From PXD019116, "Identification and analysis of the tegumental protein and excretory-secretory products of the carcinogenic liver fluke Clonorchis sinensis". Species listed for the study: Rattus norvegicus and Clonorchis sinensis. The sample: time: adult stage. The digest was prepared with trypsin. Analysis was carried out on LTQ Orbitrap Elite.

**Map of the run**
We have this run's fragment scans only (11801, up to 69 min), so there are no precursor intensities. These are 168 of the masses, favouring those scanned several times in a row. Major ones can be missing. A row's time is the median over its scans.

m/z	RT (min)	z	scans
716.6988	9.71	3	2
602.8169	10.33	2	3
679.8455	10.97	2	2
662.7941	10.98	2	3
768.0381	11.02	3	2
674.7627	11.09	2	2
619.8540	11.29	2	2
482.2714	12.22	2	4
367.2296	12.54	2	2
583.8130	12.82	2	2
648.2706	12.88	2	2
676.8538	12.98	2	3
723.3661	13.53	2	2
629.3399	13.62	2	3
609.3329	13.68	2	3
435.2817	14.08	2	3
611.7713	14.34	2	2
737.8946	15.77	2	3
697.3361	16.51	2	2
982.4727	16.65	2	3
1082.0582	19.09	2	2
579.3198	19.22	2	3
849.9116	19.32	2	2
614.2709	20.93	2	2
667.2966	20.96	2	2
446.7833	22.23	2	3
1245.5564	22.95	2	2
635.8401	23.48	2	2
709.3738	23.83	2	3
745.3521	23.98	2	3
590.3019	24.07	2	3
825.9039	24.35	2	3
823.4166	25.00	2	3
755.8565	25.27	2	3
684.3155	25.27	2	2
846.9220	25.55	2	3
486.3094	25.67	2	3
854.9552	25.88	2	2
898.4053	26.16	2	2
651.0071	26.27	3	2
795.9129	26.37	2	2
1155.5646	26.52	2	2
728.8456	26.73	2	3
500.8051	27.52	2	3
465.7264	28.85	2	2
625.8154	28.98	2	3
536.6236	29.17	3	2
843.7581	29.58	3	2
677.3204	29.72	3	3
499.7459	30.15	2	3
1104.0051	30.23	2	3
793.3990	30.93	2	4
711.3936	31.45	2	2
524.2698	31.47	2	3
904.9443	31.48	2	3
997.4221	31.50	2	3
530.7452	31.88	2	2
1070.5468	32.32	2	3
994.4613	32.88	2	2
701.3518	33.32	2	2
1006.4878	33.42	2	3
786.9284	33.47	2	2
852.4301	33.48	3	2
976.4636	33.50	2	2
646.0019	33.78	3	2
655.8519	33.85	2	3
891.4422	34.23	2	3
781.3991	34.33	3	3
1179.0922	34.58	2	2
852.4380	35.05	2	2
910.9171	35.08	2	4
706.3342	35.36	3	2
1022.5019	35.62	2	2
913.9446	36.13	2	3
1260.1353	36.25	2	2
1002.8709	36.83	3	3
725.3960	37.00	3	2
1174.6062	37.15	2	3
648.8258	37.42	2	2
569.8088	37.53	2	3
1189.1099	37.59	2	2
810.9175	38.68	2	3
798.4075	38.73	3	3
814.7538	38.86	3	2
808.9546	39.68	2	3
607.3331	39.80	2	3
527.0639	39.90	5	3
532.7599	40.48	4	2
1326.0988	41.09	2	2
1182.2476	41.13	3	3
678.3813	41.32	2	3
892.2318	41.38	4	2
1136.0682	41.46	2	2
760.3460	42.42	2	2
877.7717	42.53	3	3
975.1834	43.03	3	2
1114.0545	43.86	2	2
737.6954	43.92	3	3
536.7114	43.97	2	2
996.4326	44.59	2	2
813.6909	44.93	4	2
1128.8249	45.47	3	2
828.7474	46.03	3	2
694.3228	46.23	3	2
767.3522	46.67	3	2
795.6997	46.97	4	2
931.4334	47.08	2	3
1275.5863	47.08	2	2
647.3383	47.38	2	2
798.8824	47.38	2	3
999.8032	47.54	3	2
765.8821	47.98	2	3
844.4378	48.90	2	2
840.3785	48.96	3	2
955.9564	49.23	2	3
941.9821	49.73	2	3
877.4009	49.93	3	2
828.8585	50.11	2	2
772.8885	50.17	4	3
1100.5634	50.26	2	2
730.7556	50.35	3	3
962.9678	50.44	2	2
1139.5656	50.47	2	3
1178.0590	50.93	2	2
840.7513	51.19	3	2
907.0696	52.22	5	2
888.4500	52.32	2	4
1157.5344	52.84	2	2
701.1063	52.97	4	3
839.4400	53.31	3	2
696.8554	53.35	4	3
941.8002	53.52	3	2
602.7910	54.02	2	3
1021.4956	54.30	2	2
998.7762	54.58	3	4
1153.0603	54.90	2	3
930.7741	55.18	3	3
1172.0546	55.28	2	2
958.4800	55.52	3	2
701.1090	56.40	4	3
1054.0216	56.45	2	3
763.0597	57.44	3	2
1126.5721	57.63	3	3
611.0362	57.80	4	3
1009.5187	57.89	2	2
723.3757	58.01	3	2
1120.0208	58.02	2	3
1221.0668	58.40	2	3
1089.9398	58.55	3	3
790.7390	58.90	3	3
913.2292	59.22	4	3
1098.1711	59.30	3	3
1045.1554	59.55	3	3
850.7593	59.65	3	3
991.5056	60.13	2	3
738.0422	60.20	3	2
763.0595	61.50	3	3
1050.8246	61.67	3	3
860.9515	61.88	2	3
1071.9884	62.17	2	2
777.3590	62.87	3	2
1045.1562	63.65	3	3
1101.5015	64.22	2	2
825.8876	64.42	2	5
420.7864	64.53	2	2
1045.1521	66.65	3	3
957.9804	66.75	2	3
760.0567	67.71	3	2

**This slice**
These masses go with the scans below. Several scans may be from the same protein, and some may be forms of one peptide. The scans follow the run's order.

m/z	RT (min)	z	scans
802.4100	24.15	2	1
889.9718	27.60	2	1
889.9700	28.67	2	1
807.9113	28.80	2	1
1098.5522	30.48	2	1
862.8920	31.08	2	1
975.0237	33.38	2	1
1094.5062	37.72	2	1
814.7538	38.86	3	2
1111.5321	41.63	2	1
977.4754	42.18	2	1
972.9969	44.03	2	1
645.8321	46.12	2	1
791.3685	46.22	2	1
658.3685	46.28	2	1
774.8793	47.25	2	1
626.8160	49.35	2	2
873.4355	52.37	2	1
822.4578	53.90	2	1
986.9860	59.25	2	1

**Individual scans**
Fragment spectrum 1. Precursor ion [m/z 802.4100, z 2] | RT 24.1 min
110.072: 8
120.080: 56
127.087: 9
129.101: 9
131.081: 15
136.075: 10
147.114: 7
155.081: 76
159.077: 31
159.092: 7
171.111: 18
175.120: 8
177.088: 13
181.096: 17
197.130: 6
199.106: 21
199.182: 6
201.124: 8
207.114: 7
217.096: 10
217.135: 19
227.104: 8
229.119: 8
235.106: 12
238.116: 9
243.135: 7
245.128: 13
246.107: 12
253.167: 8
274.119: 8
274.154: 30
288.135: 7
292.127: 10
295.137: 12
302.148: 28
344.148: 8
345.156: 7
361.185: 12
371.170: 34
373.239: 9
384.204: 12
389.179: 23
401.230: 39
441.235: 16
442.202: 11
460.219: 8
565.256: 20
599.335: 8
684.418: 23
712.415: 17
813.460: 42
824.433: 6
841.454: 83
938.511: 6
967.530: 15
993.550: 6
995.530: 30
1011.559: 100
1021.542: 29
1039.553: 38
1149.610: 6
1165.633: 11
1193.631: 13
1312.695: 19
Possible identities:
#1 MLRPTIEPTPGFSAS (prob. 0.99)
Source protein: Annexin (CLF_101909, H2KPF9)
Peak labels: {"120.080": "Imm-F", "159.077": "y(2)-H2O", "177.088": "y(2)", "217.135": "a(2)", "245.128": "b(2)", "246.107": "y(3)-H2O", "274.119": "int. GFS-H2O", "292.127": "int. GFS", "302.148": "int. PGF", "373.239": "a(3)", "384.204": "b(3)-NH3", "389.179": "int. PGFS", "401.230": "b(3)", "441.235": "int. PTIE", "460.219": "int. PGFSA", "565.256": "y(6)", "599.335": "b(5)", "684.418": "a(6)", "712.415": "b(6)", "813.460": "a(7)", "824.433": "b(7)-NH3", "841.454": "b(7)", "938.511": "b(8)", "1011.559": "a(9)", "1021.542": "b(9)-H2O", "1039.553": "b(9)", "1165.633": "a(11)", "1193.631": "b(11)"}

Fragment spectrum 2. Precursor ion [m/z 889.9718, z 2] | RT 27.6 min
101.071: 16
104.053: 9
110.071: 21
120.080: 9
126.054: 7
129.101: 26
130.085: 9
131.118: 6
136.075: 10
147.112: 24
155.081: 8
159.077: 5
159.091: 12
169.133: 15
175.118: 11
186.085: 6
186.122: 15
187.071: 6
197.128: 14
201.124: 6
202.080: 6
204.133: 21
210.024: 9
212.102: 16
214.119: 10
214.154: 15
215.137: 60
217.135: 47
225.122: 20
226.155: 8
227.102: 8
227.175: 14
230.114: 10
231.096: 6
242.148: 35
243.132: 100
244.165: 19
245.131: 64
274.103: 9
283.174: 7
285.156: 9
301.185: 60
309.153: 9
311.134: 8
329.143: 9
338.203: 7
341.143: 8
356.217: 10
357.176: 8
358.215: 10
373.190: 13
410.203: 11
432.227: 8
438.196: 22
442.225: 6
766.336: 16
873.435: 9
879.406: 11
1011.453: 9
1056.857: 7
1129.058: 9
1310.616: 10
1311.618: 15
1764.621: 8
Possible identities:
#1 ELILPPNEPGSSIMPGK (prob. 0.99)
Source protein: fumarate hydratase (CSKR_110661, A0A419PP94)
Peak labels: {"104.053": "Imm-M", "129.101": "y(1)-H2O", "130.085": "y(1)-NH3", "147.112": "y(1)", "186.122": "y(2)-H2O", "204.133": "y(2)", "215.137": "a(2)", "225.122": "b(2)-H2O", "243.132": "b(2)", "283.174": "y(3)-H2O", "301.185": "y(3)", "309.153": "int. PPN", "329.143": "int. PGSS", "338.203": "b(3)-H2O", "341.143": "int. PNE", "356.217": "b(3)", "432.227": "y(4)", "438.196": "int. PPNE", "442.225": "int. PGSSI", "873.435": "y(9)"}

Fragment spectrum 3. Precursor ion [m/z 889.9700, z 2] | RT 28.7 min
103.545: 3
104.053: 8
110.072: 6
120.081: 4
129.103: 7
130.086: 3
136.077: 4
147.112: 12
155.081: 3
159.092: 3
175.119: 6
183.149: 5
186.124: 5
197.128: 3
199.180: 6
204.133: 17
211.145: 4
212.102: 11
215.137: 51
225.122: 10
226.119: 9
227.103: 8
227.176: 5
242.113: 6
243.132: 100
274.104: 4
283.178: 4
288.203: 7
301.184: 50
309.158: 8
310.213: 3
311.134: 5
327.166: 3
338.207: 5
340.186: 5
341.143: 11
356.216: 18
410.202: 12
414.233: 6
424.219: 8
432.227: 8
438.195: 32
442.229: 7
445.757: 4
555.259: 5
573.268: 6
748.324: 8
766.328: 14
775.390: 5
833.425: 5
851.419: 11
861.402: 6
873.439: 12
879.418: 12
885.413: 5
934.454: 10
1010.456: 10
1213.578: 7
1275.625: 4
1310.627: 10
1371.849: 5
Same precursor as scan 2. Recurring here: scan 2's b(2), b(3), y(1), y(2), y(3), y(4) and y(9).
Possible identities:
#1 ELILPPNEPGSSIMPGK (prob. 0.99)
Source protein: fumarate hydratase (CSKR_110661, A0A419PP94)
Peak labels: {"104.053": "Imm-M", "129.103": "y(1)-H2O", "130.086": "y(1)-NH3", "147.112": "y(1)", "155.081": "int. PG", "183.149": "int. LP-CO", "186.124": "y(2)-H2O", "199.180": "int. LI-CO", "204.133": "y(2)", "211.145": "int. LP", "212.102": "int. PN", "215.137": "a(2)", "225.122": "b(2)-H2O", "227.176": "int. LI", "242.113": "int. PGS", "243.132": "b(2)", "301.184": "y(3)", "338.207": "b(3)-H2O", "341.143": "int. PNE", "356.216": "b(3)", "432.227": "y(4)", "438.195": "int. PPNE", "442.229": "int. PGSSI", "573.268": "int. PGSSIM", "873.439": "y(9)", "1213.578": "y(12)", "1310.627": "y(13)"}

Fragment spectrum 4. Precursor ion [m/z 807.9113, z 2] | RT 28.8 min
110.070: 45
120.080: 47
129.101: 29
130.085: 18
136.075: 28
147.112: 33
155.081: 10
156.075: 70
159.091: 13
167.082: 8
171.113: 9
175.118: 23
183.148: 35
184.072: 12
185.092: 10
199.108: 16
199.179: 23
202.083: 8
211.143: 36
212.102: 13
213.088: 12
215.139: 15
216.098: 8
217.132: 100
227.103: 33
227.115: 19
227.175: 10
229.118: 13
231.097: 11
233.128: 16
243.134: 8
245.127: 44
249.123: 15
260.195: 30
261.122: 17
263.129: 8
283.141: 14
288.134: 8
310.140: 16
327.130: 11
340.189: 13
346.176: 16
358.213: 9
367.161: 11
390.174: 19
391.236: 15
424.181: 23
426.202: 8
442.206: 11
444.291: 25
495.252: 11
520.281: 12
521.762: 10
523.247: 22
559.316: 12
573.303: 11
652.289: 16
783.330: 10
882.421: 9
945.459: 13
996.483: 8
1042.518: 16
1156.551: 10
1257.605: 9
Possible identities:
#1 IPFTGGPPDNVEMLK (prob. 0.99)
Source protein: non-specific serine/threonine protein kinase (CLF_103301, G7Y9I6)
Peak labels: {"120.080": "Imm-F", "129.101": "y(1)-H2O", "130.085": "y(1)-NH3", "147.112": "y(1)", "183.148": "a(2)", "211.143": "b(2)", "212.102": "int. GGP", "216.098": "int. TGG", "260.195": "y(2)", "310.140": "int. PPD", "327.130": "int. PDN", "346.176": "int. PFT", "358.213": "b(3)", "367.161": "int. GPPD", "391.236": "y(3)", "424.181": "int. PPDN", "520.281": "y(4)", "521.762": "y(9)^2", "523.247": "int. PPDNV", "573.303": "b(6)", "652.289": "int. PPDNVE", "882.421": "b(9)", "945.459": "y(8)", "996.483": "b(10)", "1042.518": "y(9)", "1156.551": "y(11)", "1257.605": "y(12)"}

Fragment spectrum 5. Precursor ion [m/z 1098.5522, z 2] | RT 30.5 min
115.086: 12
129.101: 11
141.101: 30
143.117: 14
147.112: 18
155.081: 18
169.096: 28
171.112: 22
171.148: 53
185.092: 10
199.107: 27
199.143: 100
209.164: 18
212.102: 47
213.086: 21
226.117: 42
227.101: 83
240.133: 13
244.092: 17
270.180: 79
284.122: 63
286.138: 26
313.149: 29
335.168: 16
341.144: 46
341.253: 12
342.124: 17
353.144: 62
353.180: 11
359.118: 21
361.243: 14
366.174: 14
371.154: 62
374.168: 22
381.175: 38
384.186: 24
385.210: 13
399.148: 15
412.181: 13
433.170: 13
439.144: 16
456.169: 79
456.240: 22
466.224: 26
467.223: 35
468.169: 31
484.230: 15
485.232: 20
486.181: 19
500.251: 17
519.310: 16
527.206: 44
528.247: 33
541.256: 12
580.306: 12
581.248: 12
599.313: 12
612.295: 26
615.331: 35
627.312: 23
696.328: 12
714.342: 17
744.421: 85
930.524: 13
Possible identities:
#1 APNEDLPGPEFVSVPQSATIK (prob. 0.90)
Source protein: non-specific serine/threonine protein kinase (CLF_103301, G7Y9I6)
Peak labels: {"129.101": "y(1)-H2O", "141.101": "a(2)", "147.112": "y(1)", "169.096": "b(2)", "361.243": "y(3)", "384.186": "a(4)", "412.181": "b(4)", "519.310": "y(5)", "527.206": "b(5)", "744.421": "y(7)", "930.524": "y(9)"}

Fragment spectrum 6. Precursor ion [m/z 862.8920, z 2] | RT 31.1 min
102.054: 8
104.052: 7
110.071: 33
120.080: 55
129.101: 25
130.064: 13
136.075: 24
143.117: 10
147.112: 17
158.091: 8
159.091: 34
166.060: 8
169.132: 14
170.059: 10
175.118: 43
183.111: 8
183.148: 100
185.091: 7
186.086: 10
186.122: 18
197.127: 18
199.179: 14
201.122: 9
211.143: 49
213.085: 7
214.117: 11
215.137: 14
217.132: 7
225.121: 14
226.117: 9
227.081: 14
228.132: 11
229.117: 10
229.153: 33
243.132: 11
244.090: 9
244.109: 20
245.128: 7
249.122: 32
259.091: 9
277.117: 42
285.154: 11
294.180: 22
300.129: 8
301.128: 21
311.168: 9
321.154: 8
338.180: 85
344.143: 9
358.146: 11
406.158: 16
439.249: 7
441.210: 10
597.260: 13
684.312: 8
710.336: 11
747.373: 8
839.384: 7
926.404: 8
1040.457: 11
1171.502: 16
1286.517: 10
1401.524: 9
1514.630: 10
Possible identities:
#1 PLLDDMNSELSGDYR (prob. 0.99)
Source protein: Annexin (CLF_101909, H2KPF9)
Peak labels: {"102.054": "Imm-E", "104.052": "Imm-M", "136.075": "Imm-Y", "158.091": "y(1)-NH3", "175.118": "y(1)", "183.148": "a(2)", "211.143": "b(2)", "321.154": "y(2)-NH3", "338.180": "y(2)", "344.143": "int. LDD", "439.249": "b(4)", "597.260": "y(5)", "710.336": "y(6)", "839.384": "y(7)", "926.404": "y(8)", "1040.457": "y(9)", "1171.502": "y(10)", "1286.517": "y(11)", "1514.630": "y(13)"}

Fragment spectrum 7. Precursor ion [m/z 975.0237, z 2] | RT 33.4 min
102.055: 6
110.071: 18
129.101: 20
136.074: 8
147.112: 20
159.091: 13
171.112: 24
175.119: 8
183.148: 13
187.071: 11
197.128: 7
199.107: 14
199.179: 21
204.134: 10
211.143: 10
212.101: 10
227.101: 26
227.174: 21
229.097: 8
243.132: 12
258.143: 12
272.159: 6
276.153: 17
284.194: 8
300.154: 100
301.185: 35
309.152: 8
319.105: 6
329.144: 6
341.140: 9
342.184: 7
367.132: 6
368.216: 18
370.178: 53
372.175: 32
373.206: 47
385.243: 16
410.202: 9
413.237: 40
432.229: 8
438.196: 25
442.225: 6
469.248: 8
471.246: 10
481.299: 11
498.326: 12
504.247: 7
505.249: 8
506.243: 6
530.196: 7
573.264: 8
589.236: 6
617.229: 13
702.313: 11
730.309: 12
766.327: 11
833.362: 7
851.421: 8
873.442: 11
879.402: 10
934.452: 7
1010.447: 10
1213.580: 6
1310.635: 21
Compared with scan 2, this peptide measures about 170.10 Da heavier. Recurring here: that scan's y(1), y(2), y(3), y(4) and y(9). Moved by the same mass: scan 2's b(2) to 413.237 (b(4) here).
Possible identities:
#1 LGELILPPNEPGSSIMPGK (prob. 0.99)
Source protein: fumarate hydratase (CSKR_110661, A0A419PP94)
Peak labels: {"102.055": "Imm-E", "129.101": "y(1)-H2O", "147.112": "y(1)", "171.112": "b(2)", "204.134": "y(2)", "272.159": "a(3)", "300.154": "b(3)", "301.185": "y(3)", "309.152": "int. PPN", "329.144": "int. PGSS", "342.184": "int. IMP", "385.243": "a(4)", "413.237": "b(4)", "432.229": "y(4)", "438.196": "int. PPNE", "442.225": "int. PGSSI", "573.264": "int. PGSSIM", "873.442": "y(9)", "1213.580": "y(12)", "1310.635": "y(13)"}

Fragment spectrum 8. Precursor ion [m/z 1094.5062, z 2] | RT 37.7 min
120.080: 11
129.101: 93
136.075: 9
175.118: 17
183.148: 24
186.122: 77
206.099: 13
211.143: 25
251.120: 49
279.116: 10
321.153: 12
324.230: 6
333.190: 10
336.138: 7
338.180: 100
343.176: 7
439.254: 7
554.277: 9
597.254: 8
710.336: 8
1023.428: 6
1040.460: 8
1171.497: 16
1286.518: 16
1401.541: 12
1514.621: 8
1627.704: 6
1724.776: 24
Against scan 6, the neutral mass is about 463.23 Da heavier. Recurring here: that scan's y(1), y(2), y(5), y(6), y(9), y(10), y(11) and y(13).
Possible identities:
#1 MFGKPLLDDMNSELSGDYR (prob. 0.99)
Source protein: Annexin (CLF_101909, H2KPF9)
Peak labels: {"120.080": "Imm-F", "136.075": "Imm-Y", "175.118": "y(1)", "183.148": "int. PL-CO", "186.122": "int. GK", "211.143": "int. PL", "251.120": "a(2)", "279.116": "b(2)", "321.153": "y(2)-NH3", "333.190": "int. FGK", "336.138": "b(3)", "338.180": "y(2)", "439.254": "int. PLLD", "554.277": "int. PLLDD", "597.254": "y(5)", "710.336": "y(6)", "1023.428": "y(9)-NH3", "1040.460": "y(9)", "1171.497": "y(10)", "1286.518": "y(11)", "1401.541": "y(12)", "1514.621": "y(13)", "1627.704": "y(14)", "1724.776": "y(15)"}

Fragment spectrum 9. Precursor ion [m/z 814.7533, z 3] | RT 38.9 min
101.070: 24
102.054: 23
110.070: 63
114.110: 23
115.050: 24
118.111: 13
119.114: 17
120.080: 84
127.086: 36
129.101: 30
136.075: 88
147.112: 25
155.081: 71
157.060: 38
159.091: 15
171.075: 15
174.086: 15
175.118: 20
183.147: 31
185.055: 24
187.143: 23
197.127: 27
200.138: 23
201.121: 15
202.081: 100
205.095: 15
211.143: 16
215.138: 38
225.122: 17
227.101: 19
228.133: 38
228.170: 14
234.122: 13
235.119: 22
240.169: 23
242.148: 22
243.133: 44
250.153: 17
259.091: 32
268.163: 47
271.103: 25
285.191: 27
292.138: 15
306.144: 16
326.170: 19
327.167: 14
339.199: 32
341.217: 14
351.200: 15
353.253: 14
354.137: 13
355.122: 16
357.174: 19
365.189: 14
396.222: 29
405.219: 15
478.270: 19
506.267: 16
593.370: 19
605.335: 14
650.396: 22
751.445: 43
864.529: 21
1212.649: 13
Possible identities:
#1 SNSTLEELNLESNFITGPHLVK (prob. 0.90)
Source protein: Tropomodulin (CLF_105755, G7YE54)
Peak labels: {"102.054": "Imm-E", "110.070": "Imm-H", "120.080": "Imm-F", "129.101": "y(1)-H2O", "147.112": "y(1)", "174.086": "a(2)", "185.055": "b(2)-NH3", "202.081": "b(2)", "228.170": "y(2)-H2O", "271.103": "b(3)-H2O", "292.138": "int. GPH", "341.217": "int. LNL", "357.174": "int. ELN", "593.370": "y(5)", "650.396": "y(6)", "751.445": "y(7)", "864.529": "y(8)"}

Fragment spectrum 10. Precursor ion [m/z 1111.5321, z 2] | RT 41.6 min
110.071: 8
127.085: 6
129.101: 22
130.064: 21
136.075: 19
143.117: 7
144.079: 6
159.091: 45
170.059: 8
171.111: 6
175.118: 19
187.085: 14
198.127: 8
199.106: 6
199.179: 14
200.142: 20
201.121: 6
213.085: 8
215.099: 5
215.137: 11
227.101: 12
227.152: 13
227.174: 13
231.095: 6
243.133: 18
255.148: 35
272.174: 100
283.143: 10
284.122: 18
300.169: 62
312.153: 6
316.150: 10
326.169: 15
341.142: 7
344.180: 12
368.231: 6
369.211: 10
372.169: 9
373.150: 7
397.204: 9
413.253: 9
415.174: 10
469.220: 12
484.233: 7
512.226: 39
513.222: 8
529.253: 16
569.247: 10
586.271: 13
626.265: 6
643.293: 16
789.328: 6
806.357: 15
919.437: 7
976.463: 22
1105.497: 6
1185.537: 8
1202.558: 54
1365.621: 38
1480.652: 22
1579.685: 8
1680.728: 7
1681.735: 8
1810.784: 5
Possible identities:
#1 WLLETVDYPEGIYGGPPC[Carbamidomethyl]R (prob. 0.99)
Source protein: thiopurine S-methyltransferase (CSKR_105271, A0A8T1MQ33)
Peak labels: {"136.075": "Imm-Y", "143.117": "int. GI-CO", "159.091": "Imm-W", "171.111": "int. GI", "175.118": "y(1)", "199.106": "int. PE-CO", "199.179": "int. LL-CO", "201.121": "int. TV", "213.085": "int. ET-H2O", "215.099": "int. VD", "215.137": "int. LE-CO", "227.101": "int. PE", "227.174": "int. LL", "231.095": "int. ET", "243.133": "int. LE", "272.174": "a(2)", "284.122": "int. PEG", "300.169": "b(2)", "316.150": "int. TVD", "326.169": "int. LET-H2O", "344.180": "int. LET", "397.204": "int. PEGI", "413.253": "b(3)", "415.174": "y(3)-NH3", "512.226": "y(4)-NH3", "529.253": "y(4)", "569.247": "y(5)-NH3", "586.271": "y(5)", "626.265": "y(6)-NH3", "643.293": "y(6)", "789.328": "y(7)-NH3", "806.357": "y(7)", "919.437": "y(8)", "976.463": "y(9)", "1105.497": "y(10)", "1185.537": "y(11)-NH3", "1202.558": "y(11)", "1365.621": "y(12)", "1480.652": "y(13)"}

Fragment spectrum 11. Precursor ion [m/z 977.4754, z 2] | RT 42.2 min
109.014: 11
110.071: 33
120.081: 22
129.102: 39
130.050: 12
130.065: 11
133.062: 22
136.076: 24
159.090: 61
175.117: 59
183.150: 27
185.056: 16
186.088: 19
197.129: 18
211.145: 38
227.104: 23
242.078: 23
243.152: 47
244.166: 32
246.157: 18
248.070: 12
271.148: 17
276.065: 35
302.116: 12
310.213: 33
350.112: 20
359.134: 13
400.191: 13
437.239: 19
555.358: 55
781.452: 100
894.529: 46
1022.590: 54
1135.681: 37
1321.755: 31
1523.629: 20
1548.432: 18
Possible identities:
#1 DC[Carbamidomethyl]GQGDWIQLPEPLVAR (prob. 0.99)
Source protein: non-specific serine/threonine protein kinase (CLF_103301, G7Y9I6)
Peak labels: {"159.090": "Imm-W", "175.117": "y(1)", "183.150": "int. LP-CO", "186.088": "int. GQ", "211.145": "int. LP", "227.104": "int. PE", "246.157": "y(2)", "248.070": "a(2)", "276.065": "b(2)", "310.213": "int. PLV", "359.134": "int. GDW", "437.239": "int. LPEP", "555.358": "y(5)", "781.452": "y(7)", "894.529": "y(8)", "1022.590": "y(9)", "1135.681": "y(10)", "1321.755": "y(11)"}

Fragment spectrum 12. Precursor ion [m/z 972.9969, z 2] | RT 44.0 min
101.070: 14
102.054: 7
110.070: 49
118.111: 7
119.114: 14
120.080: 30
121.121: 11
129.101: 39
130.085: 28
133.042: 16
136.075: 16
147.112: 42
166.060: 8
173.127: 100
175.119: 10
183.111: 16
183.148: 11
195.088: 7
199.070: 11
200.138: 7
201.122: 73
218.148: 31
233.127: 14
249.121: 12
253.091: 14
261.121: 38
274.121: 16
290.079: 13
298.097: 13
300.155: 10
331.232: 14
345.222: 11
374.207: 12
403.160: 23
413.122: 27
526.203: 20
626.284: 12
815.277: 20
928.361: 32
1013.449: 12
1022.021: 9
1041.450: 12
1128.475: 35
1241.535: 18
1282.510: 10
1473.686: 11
Possible identities:
#1 TVLC[Carbamidomethyl]ELC[Carbamidomethyl]HDLPYILAK (prob. 0.90)
Source protein: Annexin (CLF_101909, H2KPF9)
Peak labels: {"102.054": "Imm-E", "110.070": "Imm-H", "129.101": "y(1)-H2O", "130.085": "y(1)-NH3", "133.042": "Imm-C(cam)", "136.075": "Imm-Y", "147.112": "y(1)", "173.127": "a(2)", "183.111": "b(2)-H2O", "200.138": "y(2)-H2O", "201.122": "b(2)", "218.148": "y(2)", "233.127": "int. PY-CO", "253.091": "int. HD", "261.121": "int. PY", "274.121": "int. LC[Carbamidomethyl]", "290.079": "int. C[Carbamidomethyl]E", "298.097": "int. C[Carbamidomethyl]H", "331.232": "y(3)", "374.207": "int. LPY", "403.160": "int. LC[Carbamidomethyl]E", "413.122": "int. C[Carbamidomethyl]HD", "526.203": "int. LC[Carbamidomethyl]HD", "1013.449": "b(8)", "1128.475": "b(9)"}

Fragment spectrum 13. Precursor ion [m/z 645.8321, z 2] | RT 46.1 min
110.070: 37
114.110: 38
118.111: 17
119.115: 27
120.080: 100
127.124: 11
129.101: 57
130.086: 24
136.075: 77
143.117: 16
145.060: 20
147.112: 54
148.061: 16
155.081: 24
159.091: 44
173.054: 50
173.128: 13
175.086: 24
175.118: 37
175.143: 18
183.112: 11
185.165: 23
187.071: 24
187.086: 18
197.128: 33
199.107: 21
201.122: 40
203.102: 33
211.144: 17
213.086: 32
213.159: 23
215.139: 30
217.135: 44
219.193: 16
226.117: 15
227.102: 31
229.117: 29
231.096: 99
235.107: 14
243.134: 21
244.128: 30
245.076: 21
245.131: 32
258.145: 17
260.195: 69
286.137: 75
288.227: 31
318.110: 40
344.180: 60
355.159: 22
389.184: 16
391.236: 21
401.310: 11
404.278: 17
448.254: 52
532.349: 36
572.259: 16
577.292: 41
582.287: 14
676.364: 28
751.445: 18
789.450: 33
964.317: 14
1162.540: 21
Possible identities:
#1 DGVTELVEGMLK (prob. 0.99)
Source protein: fumarate hydratase (CSKR_110661, A0A419PP94)
Peak labels: {"129.101": "y(1)-H2O", "130.086": "y(1)-NH3", "145.060": "a(2)", "147.112": "y(1)", "173.054": "b(2)", "244.128": "a(3)", "258.145": "int. GVT", "260.195": "y(2)", "286.137": "int. VEG", "318.110": "int. EGM", "344.180": "int. TEL", "355.159": "b(4)-H2O", "391.236": "y(3)", "448.254": "y(4)", "577.292": "y(5)", "676.364": "y(6)", "789.450": "y(7)"}

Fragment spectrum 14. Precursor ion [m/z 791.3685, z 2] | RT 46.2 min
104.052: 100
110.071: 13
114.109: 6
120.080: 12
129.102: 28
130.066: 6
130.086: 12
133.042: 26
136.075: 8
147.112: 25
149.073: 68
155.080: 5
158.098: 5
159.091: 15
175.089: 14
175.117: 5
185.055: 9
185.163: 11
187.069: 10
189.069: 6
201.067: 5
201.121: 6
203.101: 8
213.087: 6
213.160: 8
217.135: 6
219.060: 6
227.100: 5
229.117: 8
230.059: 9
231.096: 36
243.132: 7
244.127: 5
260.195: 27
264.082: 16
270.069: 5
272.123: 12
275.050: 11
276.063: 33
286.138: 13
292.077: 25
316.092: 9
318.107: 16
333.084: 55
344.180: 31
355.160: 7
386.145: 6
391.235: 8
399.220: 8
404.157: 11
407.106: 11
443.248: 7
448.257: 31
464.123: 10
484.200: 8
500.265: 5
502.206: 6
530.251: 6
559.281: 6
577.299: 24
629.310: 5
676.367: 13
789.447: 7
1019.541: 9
Compared with scan 13, this peptide measures about 291.07 Da heavier. Recurring here: that scan's y(1), y(2), y(3), y(4), y(5), y(6) and y(7). Moved by the same mass: scan 13's b(2) to 464.123 (b(4) here).
Possible identities:
#1 MC[Carbamidomethyl]DGVTELVEGMLK (prob. 0.99)
Source protein: fumarate hydratase (CSKR_110661, A0A419PP94)
Peak labels: {"104.052": "Imm-M", "129.102": "y(1)-H2O", "130.086": "y(1)-NH3", "133.042": "Imm-C(cam)", "147.112": "y(1)", "260.195": "y(2)", "264.082": "a(2)", "272.123": "int. DGV", "286.138": "int. VEG", "292.077": "b(2)", "333.084": "int. C[Carbamidomethyl]DG", "344.180": "int. TEL", "391.235": "y(3)", "399.220": "int. LVEG", "407.106": "b(3)", "443.248": "int. VTEL", "448.257": "y(4)", "464.123": "b(4)", "577.299": "y(5)", "676.367": "y(6)", "789.447": "y(7)", "1019.541": "y(9)"}

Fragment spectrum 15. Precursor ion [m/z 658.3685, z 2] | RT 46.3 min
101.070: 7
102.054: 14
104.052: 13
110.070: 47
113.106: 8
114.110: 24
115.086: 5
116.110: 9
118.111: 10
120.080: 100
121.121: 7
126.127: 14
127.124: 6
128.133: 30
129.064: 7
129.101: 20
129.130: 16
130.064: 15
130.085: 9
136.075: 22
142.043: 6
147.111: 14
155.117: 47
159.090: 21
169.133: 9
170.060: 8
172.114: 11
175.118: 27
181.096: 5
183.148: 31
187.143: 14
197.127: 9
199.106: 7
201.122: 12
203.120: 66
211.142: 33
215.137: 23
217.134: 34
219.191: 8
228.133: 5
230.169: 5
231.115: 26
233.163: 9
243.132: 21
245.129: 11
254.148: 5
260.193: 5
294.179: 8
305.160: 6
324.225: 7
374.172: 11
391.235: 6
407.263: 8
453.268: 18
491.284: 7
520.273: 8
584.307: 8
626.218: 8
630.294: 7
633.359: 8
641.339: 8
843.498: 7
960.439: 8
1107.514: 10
Possible identities:
#1 VMIEPIIEMLK (prob. 0.95)
Source protein: Tropomodulin (CLF_105755, G7YE54)
Peak labels: {"102.054": "Imm-E", "104.052": "Imm-M", "129.101": "y(1)-H2O", "130.085": "y(1)-NH3", "147.111": "y(1)", "203.120": "a(2)", "231.115": "b(2)", "260.193": "y(2)", "391.235": "y(3)", "520.273": "y(4)", "633.359": "y(5)", "843.498": "y(7)"}

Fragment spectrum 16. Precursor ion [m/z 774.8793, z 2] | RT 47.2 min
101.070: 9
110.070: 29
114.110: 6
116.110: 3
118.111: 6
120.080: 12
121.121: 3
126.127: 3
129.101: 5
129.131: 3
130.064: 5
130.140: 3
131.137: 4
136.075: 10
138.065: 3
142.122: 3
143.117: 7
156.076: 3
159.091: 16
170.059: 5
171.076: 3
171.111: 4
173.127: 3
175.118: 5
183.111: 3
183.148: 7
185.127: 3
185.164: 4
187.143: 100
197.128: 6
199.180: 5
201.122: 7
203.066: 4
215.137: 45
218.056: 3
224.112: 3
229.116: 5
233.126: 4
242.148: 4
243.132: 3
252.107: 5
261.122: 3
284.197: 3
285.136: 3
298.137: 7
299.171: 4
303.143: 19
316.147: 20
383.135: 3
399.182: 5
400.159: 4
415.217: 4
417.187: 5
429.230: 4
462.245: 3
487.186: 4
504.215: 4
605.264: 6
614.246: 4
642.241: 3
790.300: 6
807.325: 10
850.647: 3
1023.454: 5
Possible identities:
#1 TLLSDLVSDTSNHF (prob. 0.85)
#2 something unlisted (prob. 0.15)
Source protein: Annexin (CLF_101909, H2KPF9)
Peak labels: {"110.070": "Imm-H", "120.080": "Imm-F", "173.127": "int. LS-CO", "183.111": "int. LS-H2O", "187.143": "a(2)", "197.128": "b(2)-H2O", "201.122": "int. LS", "203.066": "int. SD", "215.137": "b(2)", "224.112": "int. NH-CO", "229.116": "int. DL", "252.107": "int. NH", "298.137": "int. LSD-H2O", "303.143": "y(2)", "316.147": "int. LSD", "400.159": "y(3)-NH3", "415.217": "int. SDLV", "417.187": "y(3)", "429.230": "int. LLSD", "487.186": "y(4)-NH3", "504.215": "y(4)", "605.264": "y(5)", "790.300": "y(7)-NH3", "807.325": "y(7)"}

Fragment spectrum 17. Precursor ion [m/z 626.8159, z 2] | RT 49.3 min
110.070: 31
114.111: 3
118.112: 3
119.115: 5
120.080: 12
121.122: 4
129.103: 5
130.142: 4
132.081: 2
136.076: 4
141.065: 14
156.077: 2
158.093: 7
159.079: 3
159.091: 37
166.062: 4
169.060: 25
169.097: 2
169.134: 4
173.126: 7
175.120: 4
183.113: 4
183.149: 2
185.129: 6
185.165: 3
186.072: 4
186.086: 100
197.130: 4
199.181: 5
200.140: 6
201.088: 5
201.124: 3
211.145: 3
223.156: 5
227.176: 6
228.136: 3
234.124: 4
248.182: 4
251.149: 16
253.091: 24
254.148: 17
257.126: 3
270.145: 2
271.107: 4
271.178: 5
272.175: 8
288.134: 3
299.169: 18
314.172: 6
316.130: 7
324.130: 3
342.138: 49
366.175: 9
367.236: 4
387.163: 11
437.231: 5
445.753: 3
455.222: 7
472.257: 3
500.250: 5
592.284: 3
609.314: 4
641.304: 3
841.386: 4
Possible identities:
#1 ANLLAEWLHDA (prob. 0.99)
Source protein: Annexin (CLF_101909, H2KPF9)
Peak labels: {"110.070": "Imm-H", "158.093": "a(2)", "159.091": "Imm-W", "169.060": "b(2)-NH3", "185.129": "int. LA", "186.086": "b(2)", "199.181": "int. LL-CO", "223.156": "int. LH-CO", "227.176": "int. LL", "251.149": "int. LH", "253.091": "int. HD", "271.178": "a(3)", "299.169": "b(3)", "324.130": "y(3)-H2O", "342.138": "y(3)", "366.175": "int. LHD", "387.163": "int. AEW", "455.222": "y(4)", "500.250": "int. LAEW", "641.304": "y(5)", "841.386": "y(7)"}

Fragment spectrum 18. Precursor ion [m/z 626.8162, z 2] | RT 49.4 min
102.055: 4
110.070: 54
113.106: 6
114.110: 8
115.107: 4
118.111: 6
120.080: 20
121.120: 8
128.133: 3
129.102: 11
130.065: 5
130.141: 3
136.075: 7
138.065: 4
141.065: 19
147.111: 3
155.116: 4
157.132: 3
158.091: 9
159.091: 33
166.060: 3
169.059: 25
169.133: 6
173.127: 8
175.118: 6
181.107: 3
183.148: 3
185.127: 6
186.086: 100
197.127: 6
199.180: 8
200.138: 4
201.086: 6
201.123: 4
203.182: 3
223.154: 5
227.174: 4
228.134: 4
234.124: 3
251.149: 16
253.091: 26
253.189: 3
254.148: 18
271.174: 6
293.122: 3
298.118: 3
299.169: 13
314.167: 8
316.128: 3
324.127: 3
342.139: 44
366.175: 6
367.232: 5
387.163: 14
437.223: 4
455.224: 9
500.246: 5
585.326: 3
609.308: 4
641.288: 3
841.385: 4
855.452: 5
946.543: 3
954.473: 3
Same precursor as scan 17 and at about the same time. Recurring here: scan 17's b(2), b(3), y(3), y(4) and y(7).
Possible identities:
#1 ANLLAEWLHDA (prob. 0.95)
Source protein: Annexin (CLF_101909, H2KPF9)
Peak labels: {"102.055": "Imm-E", "110.070": "Imm-H", "157.132": "int. LA-CO", "158.091": "a(2)", "159.091": "Imm-W", "169.059": "b(2)-NH3", "185.127": "int. LA", "186.086": "b(2)", "199.180": "int. LL-CO", "200.138": "int. NL-CO", "201.086": "int. AE", "223.154": "int. LH-CO", "227.174": "int. LL", "228.134": "int. NL", "251.149": "int. LH", "253.091": "int. HD", "271.174": "a(3)", "298.118": "int. EW-H2O", "299.169": "b(3)", "316.128": "int. EW", "324.127": "y(3)-H2O", "342.139": "y(3)", "366.175": "int. LHD", "387.163": "int. AEW", "455.224": "y(4)", "500.246": "int. LAEW", "841.385": "y(7)", "954.473": "y(8)"}

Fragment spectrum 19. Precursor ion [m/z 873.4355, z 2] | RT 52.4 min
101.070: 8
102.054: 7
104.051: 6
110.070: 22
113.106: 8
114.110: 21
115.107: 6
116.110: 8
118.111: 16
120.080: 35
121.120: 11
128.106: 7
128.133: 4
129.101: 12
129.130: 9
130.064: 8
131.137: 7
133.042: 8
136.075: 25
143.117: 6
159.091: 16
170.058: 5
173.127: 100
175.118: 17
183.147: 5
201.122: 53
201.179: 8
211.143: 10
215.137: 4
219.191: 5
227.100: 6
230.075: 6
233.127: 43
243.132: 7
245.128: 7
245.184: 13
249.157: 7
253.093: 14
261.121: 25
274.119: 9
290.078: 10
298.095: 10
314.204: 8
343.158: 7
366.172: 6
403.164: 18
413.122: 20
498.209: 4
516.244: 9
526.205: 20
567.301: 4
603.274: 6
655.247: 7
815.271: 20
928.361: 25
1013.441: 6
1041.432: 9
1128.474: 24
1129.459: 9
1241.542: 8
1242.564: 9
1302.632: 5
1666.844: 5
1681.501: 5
Against scan 12, the neutral mass is about 199.12 Da lighter. Recurring here: that scan's b(2), b(8) and b(9).
Possible identities:
#1 TVLC[Carbamidomethyl]ELC[Carbamidomethyl]HDLPYIL (prob. 0.99)
Source protein: Annexin (CLF_101909, H2KPF9)
Peak labels: {"102.054": "Imm-E", "110.070": "Imm-H", "133.042": "Imm-C(cam)", "136.075": "Imm-Y", "173.127": "a(2)", "201.122": "b(2)", "245.184": "y(2)", "314.204": "b(3)", "366.172": "int. HDL", "403.164": "int. LC[Carbamidomethyl]E", "413.122": "int. C[Carbamidomethyl]HD", "516.244": "int. LC[Carbamidomethyl]EL", "526.205": "int. LC[Carbamidomethyl]HD", "603.274": "b(5)", "1013.441": "b(8)", "1128.474": "b(9)", "1241.542": "b(10)"}

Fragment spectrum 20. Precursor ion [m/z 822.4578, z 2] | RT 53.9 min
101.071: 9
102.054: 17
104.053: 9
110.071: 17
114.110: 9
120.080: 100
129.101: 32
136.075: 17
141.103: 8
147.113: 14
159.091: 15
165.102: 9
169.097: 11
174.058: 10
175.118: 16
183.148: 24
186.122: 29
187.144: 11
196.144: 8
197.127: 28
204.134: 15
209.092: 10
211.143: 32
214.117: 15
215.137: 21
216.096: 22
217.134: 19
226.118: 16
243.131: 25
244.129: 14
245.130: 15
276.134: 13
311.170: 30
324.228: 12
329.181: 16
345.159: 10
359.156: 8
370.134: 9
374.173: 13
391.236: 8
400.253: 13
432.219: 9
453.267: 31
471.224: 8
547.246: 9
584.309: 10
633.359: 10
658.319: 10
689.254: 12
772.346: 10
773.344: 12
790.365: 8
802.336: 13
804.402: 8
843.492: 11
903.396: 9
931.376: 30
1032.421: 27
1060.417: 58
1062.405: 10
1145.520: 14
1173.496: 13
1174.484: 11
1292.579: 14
Compared with scan 15, the neutral mass is about 328.18 Da heavier. Shared peaks include that scan's y(1), y(3), y(5) and y(7).
Possible identities:
#1 LTNVMIEPIIEMLK (prob. 0.80)
#2 something unlisted (prob. 0.20)
Source protein: Tropomodulin (CLF_105755, G7YE54), if the peptide is right
Peak labels: {"102.054": "Imm-E", "104.053": "Imm-M", "129.101": "y(1)-H2O", "147.113": "y(1)", "187.144": "a(2)", "197.127": "b(2)-H2O", "215.137": "b(2)", "311.170": "b(3)-H2O", "329.181": "b(3)", "391.236": "y(3)", "633.359": "y(5)", "843.492": "y(7)"}

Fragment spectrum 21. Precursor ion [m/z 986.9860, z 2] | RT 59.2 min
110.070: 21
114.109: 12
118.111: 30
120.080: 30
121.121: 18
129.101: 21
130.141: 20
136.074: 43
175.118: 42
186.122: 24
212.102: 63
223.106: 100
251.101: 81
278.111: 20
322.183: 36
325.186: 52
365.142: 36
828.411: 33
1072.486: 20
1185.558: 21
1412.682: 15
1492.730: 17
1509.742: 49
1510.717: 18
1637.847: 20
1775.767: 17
Possible identities:
#1 SYNVPNLIEDITYEFR (prob. 0.99)
Source protein: non-specific serine/threonine protein kinase (CLF_103301, G7Y9I6)
Peak labels: {"120.080": "Imm-F", "136.074": "Imm-Y", "175.118": "y(1)", "212.102": "int. PN", "223.106": "a(2)", "251.101": "b(2)", "278.111": "int. YN", "322.183": "y(2)", "325.186": "int. PNL", "365.142": "b(3)", "828.411": "y(6)", "1072.486": "y(8)", "1185.558": "y(9)", "1412.682": "y(11)", "1492.730": "y(12)-NH3", "1509.742": "y(12)"}

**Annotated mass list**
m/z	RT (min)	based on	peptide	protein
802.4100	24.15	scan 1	MLRPTIEPTPGFSAS	Annexin (H2KPF9)
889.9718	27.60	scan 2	ELILPPNEPGSSIMPGK	fumarate hydratase (A0A419PP94)
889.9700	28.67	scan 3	ELILPPNEPGSSIMPGK	fumarate hydratase (A0A419PP94)
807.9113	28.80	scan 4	IPFTGGPPDNVEMLK	non-specific serine/threonine protein kinase (G7Y9I6)
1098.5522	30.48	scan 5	APNEDLPGPEFVSVPQSATIK	non-specific serine/threonine protein kinase (G7Y9I6)
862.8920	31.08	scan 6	PLLDDMNSELSGDYR	Annexin (H2KPF9)
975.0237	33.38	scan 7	LGELILPPNEPGSSIMPGK	fumarate hydratase (A0A419PP94)
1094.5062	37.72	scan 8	MFGKPLLDDMNSELSGDYR	Annexin (H2KPF9)
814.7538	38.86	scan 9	SNSTLEELNLESNFITGPHLVK	Tropomodulin (G7YE54)
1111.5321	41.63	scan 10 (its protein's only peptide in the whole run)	WLLETVDYPEGIYGGPPC[Carbamidomethyl]R	thiopurine S-methyltransferase (A0A8T1MQ33) (rests on one peptide)
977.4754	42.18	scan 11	DC[Carbamidomethyl]GQGDWIQLPEPLVAR	non-specific serine/threonine protein kinase (G7Y9I6)
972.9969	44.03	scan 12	TVLC[Carbamidomethyl]ELC[Carbamidomethyl]HDLPYILAK	Annexin (H2KPF9)
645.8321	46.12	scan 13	DGVTELVEGMLK	fumarate hydratase (A0A419PP94)
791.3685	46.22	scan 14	MC[Carbamidomethyl]DGVTELVEGMLK	fumarate hydratase (A0A419PP94)
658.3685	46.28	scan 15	VMIEPIIEMLK	Tropomodulin (G7YE54)
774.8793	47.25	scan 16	TLLSDLVSDTSNHF	Annexin (H2KPF9)
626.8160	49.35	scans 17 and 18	ANLLAEWLHDA	Annexin (H2KPF9)
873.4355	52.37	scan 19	TVLC[Carbamidomethyl]ELC[Carbamidomethyl]HDLPYIL	Annexin (H2KPF9)
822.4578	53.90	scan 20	LTNVMIEPIIEMLK (uncertain)	Tropomodulin (G7YE54), if the peptide is right
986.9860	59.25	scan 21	SYNVPNLIEDITYEFR	non-specific serine/threonine protein kinase (G7Y9I6)

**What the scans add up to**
- Scans 1, 6, 8, 12, 16, 17, 18 and 19: 7 peptides of Annexin (CLF_101909, H2KPF9). These scans cover residues 123-137, 198-213, 263-276, 357-375 and 389-399 of its 460 residues.
- Scans 2, 3, 7, 13 and 14: 4 peptides of fumarate hydratase (CSKR_110661, A0A419PP94). These scans cover residues 253-266 and 329-347 of its 494 residues.
- Scans 4, 5, 11 and 21: 4 peptides of non-specific serine/threonine protein kinase (CLF_103301, G7Y9I6). These scans cover residues 1045-1059, 2612-2628, 2692-2707 and 3939-3959 of its 4049 residues.
- Scans 9 and 15: 2 peptides of Tropomodulin (CLF_105755, G7YE54). These scans cover residues 246-278 of its 357 residues. Scan 20 may belong here too.